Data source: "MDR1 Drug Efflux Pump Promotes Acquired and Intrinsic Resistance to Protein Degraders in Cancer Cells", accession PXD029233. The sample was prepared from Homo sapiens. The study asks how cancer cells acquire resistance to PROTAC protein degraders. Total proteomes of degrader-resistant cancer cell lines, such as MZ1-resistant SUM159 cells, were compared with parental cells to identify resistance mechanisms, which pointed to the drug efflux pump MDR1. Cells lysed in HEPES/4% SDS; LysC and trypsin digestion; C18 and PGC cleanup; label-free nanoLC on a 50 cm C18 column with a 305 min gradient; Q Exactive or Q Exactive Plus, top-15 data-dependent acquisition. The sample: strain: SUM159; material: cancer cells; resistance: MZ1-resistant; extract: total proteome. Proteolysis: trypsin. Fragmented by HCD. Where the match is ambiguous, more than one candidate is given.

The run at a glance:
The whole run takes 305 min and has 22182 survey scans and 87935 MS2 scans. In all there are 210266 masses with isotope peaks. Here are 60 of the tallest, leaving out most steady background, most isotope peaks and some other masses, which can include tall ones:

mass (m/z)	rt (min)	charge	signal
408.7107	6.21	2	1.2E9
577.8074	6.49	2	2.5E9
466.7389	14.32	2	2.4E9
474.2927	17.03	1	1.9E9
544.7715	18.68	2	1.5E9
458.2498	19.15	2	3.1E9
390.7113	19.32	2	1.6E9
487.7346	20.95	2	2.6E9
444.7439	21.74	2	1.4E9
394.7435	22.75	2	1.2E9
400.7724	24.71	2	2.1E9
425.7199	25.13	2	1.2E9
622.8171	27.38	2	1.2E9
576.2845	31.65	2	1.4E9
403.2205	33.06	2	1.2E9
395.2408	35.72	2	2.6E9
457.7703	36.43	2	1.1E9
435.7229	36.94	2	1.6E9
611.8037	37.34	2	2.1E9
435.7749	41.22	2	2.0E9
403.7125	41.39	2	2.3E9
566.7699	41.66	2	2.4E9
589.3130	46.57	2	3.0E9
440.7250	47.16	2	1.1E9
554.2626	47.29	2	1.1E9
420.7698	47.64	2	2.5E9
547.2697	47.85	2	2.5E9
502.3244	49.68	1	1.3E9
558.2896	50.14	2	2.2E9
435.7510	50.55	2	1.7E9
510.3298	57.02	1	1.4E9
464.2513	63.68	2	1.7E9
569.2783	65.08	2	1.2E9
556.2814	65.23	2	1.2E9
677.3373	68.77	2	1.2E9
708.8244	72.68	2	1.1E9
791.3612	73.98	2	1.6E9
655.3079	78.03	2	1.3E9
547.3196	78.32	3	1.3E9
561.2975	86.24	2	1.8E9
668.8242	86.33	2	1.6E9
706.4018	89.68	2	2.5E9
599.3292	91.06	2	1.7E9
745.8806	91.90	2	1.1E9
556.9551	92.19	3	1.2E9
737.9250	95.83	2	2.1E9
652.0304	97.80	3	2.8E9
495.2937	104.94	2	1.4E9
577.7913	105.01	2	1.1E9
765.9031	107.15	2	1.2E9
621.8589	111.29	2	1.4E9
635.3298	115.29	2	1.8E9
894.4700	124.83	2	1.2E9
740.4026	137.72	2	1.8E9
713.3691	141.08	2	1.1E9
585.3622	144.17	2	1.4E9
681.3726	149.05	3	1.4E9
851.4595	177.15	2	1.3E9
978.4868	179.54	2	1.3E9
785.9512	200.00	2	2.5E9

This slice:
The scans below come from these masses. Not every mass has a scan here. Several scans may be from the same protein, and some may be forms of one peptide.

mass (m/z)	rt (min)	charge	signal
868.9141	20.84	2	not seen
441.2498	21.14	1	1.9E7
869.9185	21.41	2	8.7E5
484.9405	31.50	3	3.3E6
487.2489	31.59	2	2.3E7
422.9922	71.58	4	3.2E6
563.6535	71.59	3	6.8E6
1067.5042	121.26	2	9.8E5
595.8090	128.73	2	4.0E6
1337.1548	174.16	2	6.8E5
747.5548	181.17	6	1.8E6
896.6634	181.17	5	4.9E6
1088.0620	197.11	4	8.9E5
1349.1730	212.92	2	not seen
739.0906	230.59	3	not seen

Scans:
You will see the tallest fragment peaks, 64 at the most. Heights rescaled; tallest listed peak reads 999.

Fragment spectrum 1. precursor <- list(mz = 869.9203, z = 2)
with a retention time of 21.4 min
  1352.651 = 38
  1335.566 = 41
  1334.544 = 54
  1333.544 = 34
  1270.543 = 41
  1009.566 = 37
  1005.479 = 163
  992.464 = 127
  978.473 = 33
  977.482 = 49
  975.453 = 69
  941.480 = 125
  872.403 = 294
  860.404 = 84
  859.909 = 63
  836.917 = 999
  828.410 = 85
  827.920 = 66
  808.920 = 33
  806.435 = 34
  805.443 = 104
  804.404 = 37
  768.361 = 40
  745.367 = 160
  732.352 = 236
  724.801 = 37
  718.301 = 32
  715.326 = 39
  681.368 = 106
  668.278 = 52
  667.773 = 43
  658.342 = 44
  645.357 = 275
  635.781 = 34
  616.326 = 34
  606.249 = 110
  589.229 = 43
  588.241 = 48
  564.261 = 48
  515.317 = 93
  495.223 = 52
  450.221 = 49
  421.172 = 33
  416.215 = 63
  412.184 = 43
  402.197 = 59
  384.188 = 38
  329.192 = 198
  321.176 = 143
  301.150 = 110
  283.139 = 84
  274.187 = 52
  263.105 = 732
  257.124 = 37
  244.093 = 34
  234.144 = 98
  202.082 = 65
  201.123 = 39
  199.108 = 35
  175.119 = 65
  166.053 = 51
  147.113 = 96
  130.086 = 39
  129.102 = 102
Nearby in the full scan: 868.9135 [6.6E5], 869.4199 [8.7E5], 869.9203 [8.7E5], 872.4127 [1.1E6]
Identified fragments: y1 (147.113), y2 (234.144), y3 (321.176), y4 (450.221), y5 (564.261), y7 (732.352), y9 (992.464), b5 (616.326), b6 (745.367), b8 (1005.479), y1-H2O (129.102), y1-NH3 (130.086), y7-NH3 (715.326), b6-CH4SO (681.368), b8-CH4SO (941.480), b12-CH4SO (1352.651), a8 (977.482), precursor-CH4SO 2+ (836.917), precursor-H2O 2+ (859.909), precursor-NH3 2+ (860.404), internal-PAN (283.139), internal-PANE (412.184)
Best hit: RM[Oxidation]QALEPYPANESSK selected as M+2
How sure: secure

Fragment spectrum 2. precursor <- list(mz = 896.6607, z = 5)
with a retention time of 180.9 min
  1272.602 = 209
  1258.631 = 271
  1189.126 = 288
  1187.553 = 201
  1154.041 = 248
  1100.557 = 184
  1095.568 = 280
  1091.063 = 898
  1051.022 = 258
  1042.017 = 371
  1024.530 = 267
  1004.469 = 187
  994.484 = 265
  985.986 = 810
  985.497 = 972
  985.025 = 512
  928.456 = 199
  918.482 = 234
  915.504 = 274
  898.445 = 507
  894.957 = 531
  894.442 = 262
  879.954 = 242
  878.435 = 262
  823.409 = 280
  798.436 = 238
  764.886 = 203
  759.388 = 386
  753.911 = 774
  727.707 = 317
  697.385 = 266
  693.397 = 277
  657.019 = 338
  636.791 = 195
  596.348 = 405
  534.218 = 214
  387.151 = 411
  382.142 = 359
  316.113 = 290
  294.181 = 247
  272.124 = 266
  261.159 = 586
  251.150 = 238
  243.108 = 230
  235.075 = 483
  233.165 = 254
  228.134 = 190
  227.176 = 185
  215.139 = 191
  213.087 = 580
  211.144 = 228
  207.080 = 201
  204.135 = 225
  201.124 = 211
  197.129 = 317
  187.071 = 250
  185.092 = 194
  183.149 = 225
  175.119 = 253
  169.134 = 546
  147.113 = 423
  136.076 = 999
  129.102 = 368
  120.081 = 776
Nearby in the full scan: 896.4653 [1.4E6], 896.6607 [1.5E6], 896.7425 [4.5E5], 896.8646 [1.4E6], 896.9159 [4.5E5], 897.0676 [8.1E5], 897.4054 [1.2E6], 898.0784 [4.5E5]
Identified fragments: y1 (147.113), y6 (693.397), y15 2+ (823.409), y16 2+ (879.954), y18 2+ (985.025), y18 3+ (657.019), y20 2+ (1091.063), y20 3+ (727.707), y22 2+ (1189.126), b17 2+ (994.484), b18 2+ (1051.022), y1-H2O (129.102), y4-H2O 2+ (261.159), b13-H2O 2+ (753.911), b16-H2O 2+ (928.456), b18-H2O 2+ (1042.017), internal-PVP (294.181), immonium Y (136.076)
Best hit: EPILNIHDLTQIHSDM[Oxidation]NLPVPDPILLTNSHDGLDGPTYKK selected as M+2
How sure: uncertain

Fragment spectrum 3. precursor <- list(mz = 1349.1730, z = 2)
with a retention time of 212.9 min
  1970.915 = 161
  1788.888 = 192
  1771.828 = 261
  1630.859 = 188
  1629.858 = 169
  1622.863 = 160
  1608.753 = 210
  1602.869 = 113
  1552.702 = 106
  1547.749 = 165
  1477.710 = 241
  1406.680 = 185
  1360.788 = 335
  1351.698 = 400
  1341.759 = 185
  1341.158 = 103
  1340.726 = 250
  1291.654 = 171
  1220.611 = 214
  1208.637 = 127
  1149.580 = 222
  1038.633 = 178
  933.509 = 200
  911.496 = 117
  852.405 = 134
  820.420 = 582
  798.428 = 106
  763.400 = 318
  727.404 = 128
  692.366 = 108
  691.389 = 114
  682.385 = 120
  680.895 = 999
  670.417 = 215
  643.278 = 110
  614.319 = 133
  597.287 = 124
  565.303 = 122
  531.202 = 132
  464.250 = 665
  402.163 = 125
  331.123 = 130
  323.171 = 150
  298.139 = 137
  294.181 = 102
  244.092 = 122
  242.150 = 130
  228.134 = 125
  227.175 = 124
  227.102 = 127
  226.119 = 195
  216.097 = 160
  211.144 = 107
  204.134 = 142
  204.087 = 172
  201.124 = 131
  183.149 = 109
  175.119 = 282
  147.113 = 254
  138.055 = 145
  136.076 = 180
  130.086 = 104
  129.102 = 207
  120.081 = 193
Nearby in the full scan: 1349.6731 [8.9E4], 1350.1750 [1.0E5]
Identified fragments: y1 (147.113), y2 (204.134), y4 (464.250), y5 (565.303), y7 (763.400), y8 (820.420), y9 (933.509), y11 (1149.580), y16 (1608.753), y17 (1771.828), y19 (1970.915), b2 (201.124), b6 (614.319), b7 (727.404), b8 (798.428), b11 (1220.611), b12 (1291.654), b13 (1406.680), b14 (1477.710), y1-H2O (129.102), y1-NH3 (130.086), b3-NH3 (298.139), b6-NH3 (597.287), internal-TN (216.097), internal-LL (227.175), internal-TNGE (402.163), immonium Y (136.076)
Best hit: VTNGELLAQYMADAASELGPTTPYGK
How sure: probable

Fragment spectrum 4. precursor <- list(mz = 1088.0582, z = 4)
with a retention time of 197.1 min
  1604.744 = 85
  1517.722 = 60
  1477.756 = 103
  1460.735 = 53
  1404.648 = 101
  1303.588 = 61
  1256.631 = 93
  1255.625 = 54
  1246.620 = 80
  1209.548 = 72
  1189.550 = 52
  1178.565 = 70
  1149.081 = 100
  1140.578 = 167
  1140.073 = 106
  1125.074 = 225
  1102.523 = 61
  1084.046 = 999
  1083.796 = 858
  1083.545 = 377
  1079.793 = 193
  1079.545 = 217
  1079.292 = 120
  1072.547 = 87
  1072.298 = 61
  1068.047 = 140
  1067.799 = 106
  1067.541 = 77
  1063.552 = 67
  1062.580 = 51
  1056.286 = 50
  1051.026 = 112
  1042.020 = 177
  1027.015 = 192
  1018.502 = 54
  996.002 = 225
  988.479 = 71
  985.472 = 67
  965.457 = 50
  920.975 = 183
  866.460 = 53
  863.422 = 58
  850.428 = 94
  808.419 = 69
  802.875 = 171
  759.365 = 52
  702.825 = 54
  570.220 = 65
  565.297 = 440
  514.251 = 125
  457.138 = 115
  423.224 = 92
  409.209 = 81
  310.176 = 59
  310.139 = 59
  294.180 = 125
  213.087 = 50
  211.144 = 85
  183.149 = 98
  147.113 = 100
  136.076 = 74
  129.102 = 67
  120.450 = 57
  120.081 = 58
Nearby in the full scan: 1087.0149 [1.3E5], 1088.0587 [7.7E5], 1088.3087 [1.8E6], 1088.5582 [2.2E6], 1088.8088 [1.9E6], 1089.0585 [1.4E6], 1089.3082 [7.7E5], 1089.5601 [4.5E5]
Identified fragments: y1 (147.113), y2 (310.176), y5 (565.297), y8 (850.428), y9 (965.457), y10 (1102.523), y11 (1189.550), y12 (1303.588), y13 (1404.648), y13 2+ (702.825), y14 (1517.722), y14 2+ (759.365), y17 2+ (920.975), y19 2+ (1027.015), y21 2+ (1125.074), b18 2+ (1051.026), b20 2+ (1149.081), y1-H2O (129.102), y19-NH3 2+ (1018.502), y20-H2O 2+ (1067.541), b17-H2O 2+ (985.472), b18-H2O 2+ (1042.020), b20-H2O 2+ (1140.073), b20-NH3 2+ (1140.578), b22-NH3 2+ (1246.620), precursor-H2O 4+ (1083.545), precursor-NH3 4+ (1083.796), internal-PI-CO (183.149), internal-PI (211.144), internal-PD (213.087), internal-PVP (294.180), internal-PDP (310.139), internal-PVPD (409.209), internal-PDPI (423.224), immonium Y (136.076), y20-H2O 2+ isotope (1068.047), precursor-NH3 4+ isotope (1084.046)
Best hit: EPILNIHDLTQIHSDM[Oxidation]NLPVPDPILLTNSHDGLDGPTYK
How sure: probable

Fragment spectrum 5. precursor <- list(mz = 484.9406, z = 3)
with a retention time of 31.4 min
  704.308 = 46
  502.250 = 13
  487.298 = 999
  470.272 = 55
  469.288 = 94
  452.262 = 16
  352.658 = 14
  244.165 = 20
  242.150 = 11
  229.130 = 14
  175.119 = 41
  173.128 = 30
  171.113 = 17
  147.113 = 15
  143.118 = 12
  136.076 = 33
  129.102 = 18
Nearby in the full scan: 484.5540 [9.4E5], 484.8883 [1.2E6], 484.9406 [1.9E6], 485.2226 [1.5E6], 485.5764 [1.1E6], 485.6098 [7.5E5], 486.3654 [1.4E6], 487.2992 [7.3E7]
Identified fragments: nothing assigned
Best hit: no confident match

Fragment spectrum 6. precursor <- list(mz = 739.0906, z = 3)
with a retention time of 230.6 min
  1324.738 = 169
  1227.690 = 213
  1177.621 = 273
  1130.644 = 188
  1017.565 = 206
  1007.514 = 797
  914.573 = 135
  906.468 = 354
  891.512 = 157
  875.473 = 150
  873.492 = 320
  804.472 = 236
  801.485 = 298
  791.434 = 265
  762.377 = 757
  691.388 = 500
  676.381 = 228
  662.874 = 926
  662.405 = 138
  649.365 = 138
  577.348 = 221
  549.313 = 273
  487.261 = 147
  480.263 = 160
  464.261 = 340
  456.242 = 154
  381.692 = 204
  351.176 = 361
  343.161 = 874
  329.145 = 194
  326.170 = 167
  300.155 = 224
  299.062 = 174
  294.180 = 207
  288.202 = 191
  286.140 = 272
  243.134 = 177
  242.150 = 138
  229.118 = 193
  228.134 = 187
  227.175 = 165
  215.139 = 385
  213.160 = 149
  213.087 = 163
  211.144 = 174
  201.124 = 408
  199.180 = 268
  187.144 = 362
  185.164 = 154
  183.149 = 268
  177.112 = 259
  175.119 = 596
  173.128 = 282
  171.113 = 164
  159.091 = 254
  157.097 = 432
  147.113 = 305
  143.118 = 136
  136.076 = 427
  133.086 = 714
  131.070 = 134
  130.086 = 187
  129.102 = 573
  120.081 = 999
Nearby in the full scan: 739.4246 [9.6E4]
Identified fragments: y1 (147.113), y2 (294.180), y3 (480.263), y5 (676.381), y8 (1017.565), y9 (1130.644), y10 (1227.690), y11 (1324.738), y11 2+ (662.874), b3 (351.176), b4 (464.261), b5 (577.348), b6 (691.388), b7 (804.472), b8 (891.512), y1-H2O (129.102), y1-NH3 (130.086), b8-H2O (873.492), internal-PPLNLN (649.365), immonium F (120.081), immonium W (159.091)
Best hit: [Carbamyl]-VAHILNISPPLNLNPVWFK
How sure: favoured

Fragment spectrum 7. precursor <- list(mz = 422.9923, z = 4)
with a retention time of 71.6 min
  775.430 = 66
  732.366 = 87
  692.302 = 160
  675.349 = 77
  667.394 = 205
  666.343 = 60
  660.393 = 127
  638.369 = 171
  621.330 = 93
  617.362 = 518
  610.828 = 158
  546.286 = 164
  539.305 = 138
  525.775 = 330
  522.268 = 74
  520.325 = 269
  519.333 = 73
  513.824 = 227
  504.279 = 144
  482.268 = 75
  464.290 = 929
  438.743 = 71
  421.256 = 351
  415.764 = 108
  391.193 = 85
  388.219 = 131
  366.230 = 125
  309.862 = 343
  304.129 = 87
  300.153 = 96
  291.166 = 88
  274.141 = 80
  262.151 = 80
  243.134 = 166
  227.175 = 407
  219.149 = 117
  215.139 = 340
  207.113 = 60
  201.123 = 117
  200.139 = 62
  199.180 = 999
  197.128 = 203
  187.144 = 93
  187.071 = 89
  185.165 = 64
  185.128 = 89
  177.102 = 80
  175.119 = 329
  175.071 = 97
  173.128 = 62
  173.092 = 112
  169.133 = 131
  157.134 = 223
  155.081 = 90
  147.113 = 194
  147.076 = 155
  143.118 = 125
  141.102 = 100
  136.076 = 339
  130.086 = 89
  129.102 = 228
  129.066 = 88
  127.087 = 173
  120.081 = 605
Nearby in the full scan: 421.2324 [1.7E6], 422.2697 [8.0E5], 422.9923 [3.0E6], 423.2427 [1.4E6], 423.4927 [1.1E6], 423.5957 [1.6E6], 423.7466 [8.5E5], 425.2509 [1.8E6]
Identified fragments: y1 (175.119), y4 (539.305), y5 (638.369), y6 (775.430), y6 2+ (388.219), y7 2+ (438.743), y9 2+ (525.775), y11 2+ (610.828), y12 2+ (675.349), b2 (227.175), y12-H2O 2+ (666.343), a2 (199.180), internal-LEG (300.153)
Best hit: LLLEGISSTHVNHLR
How sure: secure

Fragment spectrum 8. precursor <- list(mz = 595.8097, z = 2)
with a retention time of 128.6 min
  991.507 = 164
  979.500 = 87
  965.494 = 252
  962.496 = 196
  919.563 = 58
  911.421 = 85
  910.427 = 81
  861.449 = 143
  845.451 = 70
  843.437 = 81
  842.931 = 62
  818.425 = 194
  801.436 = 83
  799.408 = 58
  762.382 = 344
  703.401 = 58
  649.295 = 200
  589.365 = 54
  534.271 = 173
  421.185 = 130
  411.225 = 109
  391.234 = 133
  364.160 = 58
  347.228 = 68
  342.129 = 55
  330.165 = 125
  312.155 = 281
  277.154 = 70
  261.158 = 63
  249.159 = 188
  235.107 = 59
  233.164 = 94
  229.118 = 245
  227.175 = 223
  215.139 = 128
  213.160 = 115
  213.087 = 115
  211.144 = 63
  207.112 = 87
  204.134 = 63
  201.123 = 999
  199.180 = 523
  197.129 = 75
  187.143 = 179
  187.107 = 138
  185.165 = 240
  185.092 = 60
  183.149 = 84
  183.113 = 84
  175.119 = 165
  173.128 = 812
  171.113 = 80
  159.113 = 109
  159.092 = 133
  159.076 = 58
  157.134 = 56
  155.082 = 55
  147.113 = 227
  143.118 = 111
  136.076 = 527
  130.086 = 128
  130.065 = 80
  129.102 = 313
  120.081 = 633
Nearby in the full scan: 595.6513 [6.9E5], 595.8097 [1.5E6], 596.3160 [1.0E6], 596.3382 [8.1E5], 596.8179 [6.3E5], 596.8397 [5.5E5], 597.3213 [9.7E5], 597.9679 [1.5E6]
Identified fragments: y1 (147.113), y2 (204.134), y3 (364.160), y4 (421.185), y5 (534.271), y6 (649.295), y7 (762.382), y8 (861.449), y9 (962.496), b2 (229.118), b3 (330.165), y1-H2O (129.102), y1-NH3 (130.086), y2-NH3 (187.107), y8-H2O (843.437), b3-H2O (312.155), b4-H2O (411.225), a2 (201.123)
Best hit: DITVLDLGC[Carbamidomethyl]GK
How sure: secure

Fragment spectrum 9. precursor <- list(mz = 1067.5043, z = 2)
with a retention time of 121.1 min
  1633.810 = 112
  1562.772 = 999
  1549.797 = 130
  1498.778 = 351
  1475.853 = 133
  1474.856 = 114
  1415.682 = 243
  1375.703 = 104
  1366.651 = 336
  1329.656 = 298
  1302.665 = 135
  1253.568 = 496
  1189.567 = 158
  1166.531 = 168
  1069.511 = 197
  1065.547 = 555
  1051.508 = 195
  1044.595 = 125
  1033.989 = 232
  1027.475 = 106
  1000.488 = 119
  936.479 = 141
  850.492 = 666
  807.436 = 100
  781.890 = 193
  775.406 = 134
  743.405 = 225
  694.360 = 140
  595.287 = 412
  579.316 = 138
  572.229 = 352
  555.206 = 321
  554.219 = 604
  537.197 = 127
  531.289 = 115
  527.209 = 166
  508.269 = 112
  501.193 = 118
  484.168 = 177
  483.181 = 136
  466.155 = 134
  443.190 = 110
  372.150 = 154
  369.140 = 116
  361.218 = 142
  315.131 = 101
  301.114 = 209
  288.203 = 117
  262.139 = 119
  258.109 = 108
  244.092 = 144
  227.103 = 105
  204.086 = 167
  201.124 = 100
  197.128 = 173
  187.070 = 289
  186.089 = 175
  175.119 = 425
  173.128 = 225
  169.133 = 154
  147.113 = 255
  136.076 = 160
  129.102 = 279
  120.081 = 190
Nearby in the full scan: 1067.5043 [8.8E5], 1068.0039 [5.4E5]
Identified fragments: y1 (175.119), y3 (361.218), y5 (595.287), y6 (694.360), y7 (807.436), y8 (936.479), y9 (1051.508), y10 (1166.531), y11 (1253.568), y12 (1366.651), y14 (1562.772), y14 2+ (781.890), y15 (1633.810), b3 (258.109), b5 (501.193), b6 (572.229), y5-CH4SO (531.289), y11-CH4SO (1189.567), y14-CH4SO (1498.778), b4-H2O (369.140), b5-H2O (483.181), b5-NH3 (484.168), b6-H2O (554.219), b6-NH3 (555.206), internal-PV-CO (169.133), internal-LS-CO (173.128), internal-NA (186.089), internal-GE (187.070), internal-PV (197.128), internal-LS (201.124), internal-EN (244.092), internal-GEN (301.114), internal-ENA (315.131), internal-AGEN (372.150)
Best hit: EAGENAPVLSDDELVSM[Oxidation]SVR
How sure: secure

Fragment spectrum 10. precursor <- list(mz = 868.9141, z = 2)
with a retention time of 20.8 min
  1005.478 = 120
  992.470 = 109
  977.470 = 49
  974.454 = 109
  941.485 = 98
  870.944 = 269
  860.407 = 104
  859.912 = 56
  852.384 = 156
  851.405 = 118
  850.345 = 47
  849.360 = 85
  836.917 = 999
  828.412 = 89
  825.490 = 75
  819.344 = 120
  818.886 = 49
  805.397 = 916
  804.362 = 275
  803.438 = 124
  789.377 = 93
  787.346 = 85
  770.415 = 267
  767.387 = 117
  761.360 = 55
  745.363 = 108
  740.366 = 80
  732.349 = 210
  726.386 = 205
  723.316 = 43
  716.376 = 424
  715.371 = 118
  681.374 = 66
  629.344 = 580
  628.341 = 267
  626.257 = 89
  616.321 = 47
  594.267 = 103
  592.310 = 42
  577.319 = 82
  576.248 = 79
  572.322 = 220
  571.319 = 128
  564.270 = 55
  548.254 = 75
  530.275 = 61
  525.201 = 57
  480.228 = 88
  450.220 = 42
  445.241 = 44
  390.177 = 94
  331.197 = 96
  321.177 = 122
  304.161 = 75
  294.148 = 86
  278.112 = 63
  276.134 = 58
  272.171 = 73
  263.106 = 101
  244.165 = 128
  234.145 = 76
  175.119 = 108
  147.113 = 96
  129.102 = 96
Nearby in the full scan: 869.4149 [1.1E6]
Identified fragments: y1 (147.113), y2 (234.145), y3 (321.177), y4 (450.220), y5 (564.270), y7 (732.349), y9 (992.470), b5 (616.321), b6 (745.363), b8 (1005.478), y1-H2O (129.102), y9-H2O (974.454), b8-CH4SO (941.485), b14-NH3 2+ (787.346), precursor-CH4SO 2+ (836.917), precursor-H2O 2+ (859.912), precursor-NH3 2+ (860.407)
Best hit: RM[Oxidation]QALEPYPANESSK
How sure: probable

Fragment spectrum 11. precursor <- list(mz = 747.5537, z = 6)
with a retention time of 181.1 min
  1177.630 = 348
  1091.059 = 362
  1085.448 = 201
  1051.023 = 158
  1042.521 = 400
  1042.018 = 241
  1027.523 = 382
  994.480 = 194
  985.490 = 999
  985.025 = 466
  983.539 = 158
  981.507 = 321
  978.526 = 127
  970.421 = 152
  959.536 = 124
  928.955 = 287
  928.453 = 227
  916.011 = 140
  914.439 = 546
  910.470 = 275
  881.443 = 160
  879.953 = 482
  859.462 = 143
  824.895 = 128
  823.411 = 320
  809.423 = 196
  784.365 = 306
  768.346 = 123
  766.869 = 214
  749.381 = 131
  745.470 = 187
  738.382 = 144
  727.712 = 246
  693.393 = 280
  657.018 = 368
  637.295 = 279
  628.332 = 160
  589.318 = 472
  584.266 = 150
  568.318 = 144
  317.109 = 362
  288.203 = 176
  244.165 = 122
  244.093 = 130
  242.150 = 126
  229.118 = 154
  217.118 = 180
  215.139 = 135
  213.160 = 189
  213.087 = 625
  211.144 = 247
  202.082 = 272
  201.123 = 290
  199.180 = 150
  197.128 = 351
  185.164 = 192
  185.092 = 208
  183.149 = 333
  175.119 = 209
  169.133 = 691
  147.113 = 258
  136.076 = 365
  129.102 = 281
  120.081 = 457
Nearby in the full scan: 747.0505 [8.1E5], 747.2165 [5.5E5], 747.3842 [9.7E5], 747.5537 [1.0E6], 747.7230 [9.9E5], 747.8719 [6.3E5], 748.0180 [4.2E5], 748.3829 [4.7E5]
Identified fragments: y1 (147.113), y6 (693.393), y9 (978.526), y14 2+ (766.869), y15 2+ (823.411), y16 2+ (879.953), y18 2+ (985.025), y18 3+ (657.018), y20 2+ (1091.059), y20 3+ (727.712), b17 2+ (994.480), b18 2+ (1051.023), y1-H2O (129.102), b16-H2O 2+ (928.453), b18-H2O 2+ (1042.018), immonium Y (136.076), b16-H2O 2+ isotope (928.955), b18-H2O 2+ isotope (1042.521)
Best hit: EPILNIHDLTQIHSDM[Oxidation]NLPVPDPILLTNSHDGLDGPTYKK selected as M+3
How sure: probable

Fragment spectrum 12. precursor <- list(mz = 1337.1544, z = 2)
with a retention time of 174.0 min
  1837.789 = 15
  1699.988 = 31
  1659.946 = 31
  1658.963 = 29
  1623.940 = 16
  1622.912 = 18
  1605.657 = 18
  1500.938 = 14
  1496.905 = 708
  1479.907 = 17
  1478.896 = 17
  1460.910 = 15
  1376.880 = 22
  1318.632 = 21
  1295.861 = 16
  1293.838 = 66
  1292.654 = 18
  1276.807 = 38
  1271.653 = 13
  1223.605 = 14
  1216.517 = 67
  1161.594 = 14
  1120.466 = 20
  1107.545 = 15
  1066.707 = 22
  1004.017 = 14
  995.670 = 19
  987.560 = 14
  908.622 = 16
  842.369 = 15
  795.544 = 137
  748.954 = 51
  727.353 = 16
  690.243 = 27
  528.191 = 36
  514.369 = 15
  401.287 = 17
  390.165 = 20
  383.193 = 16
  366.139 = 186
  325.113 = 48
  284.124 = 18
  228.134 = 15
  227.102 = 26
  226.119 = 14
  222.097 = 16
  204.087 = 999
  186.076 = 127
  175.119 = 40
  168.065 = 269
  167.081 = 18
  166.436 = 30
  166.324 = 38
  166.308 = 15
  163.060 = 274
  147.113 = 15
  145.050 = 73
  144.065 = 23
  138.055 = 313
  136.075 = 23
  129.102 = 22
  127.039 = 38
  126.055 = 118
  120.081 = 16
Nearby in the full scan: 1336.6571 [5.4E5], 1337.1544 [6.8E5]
Identified fragments: y1 (175.119), y3 (401.287), y4 (514.369), y7 (795.544), y8 (908.622), y9 (995.670), y10 (1066.707), b2 (228.134), ox HexNAc fragment (138.055), ox HexNAc fragment (144.065), ox HexNAc-2H2O (168.065), ox HexNAc-H2O (186.076), ox HexNAc (204.087), ox HexHexNAc (366.139), ox Hex2HexNAc (528.191), Y1 2+ (748.954), Y0 (1293.838), Y1 (1496.905), Y2 (1699.988)
Best hit: LN[Glycan:HexNAc2Hex6]ASLPALLLIR selected as M+1
How sure: probable

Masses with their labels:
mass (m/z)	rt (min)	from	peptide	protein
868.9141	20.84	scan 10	RM[Oxidation]QALEPYPANESSK	RNMT
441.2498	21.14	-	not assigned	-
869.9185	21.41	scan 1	RM[Oxidation]QALEPYPANESSK selected as M+2	RNMT
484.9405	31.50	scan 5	not assigned	-
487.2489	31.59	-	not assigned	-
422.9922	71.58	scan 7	LLLEGISSTHVNHLR	SH3GLB2
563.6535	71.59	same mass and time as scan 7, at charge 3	LLLEGISSTHVNHLR	SH3GLB2
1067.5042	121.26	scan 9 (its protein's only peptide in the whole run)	EAGENAPVLSDDELVSM[Oxidation]SVR	MAFK (rests on one peptide)
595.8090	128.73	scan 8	DITVLDLGC[Carbamidomethyl]GK	RNMT
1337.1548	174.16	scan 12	LN[Glycan:HexNAc2Hex6]ASLPALLLIR selected as M+1	ATP6AP1
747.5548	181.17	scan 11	EPILNIHDLTQIHSDM[Oxidation]NLPVPDPILLTNSHDGLDGPTYKK selected as M+3	PSME3
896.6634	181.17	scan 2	EPILNIHDLTQIHSDM[Oxidation]NLPVPDPILLTNSHDGLDGPTYKK selected as M+2 (uncertain)	PSME3, if the peptide is right
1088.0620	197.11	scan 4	EPILNIHDLTQIHSDM[Oxidation]NLPVPDPILLTNSHDGLDGPTYK	PSME3
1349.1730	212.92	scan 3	VTNGELLAQYMADAASELGPTTPYGK	SH3GLB2
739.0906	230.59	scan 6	[Carbamyl]-VAHILNISPPLNLNPVWFK (uncertain)	HSDL2, if the peptide is right

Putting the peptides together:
- Scans 1, 8 and 10: 2 peptides of mRNA cap guanine-N(7) methyltransferase (RNMT, O43148). These scans cover residues 198-208 and 414-428 of its 476 residues.
- Scans 3 and 7: 2 peptides of Endophilin-B2 (SH3GLB2, Q9NR46). These scans cover residues 88-113 and 237-251 of its 395 residues.
- Scans 4 and 11: 2 peptides of Proteasome activator complex subunit 3 (PSME3, P61289). These scans cover residues 47-86 of its 254 residues. Scan 2 may belong here too.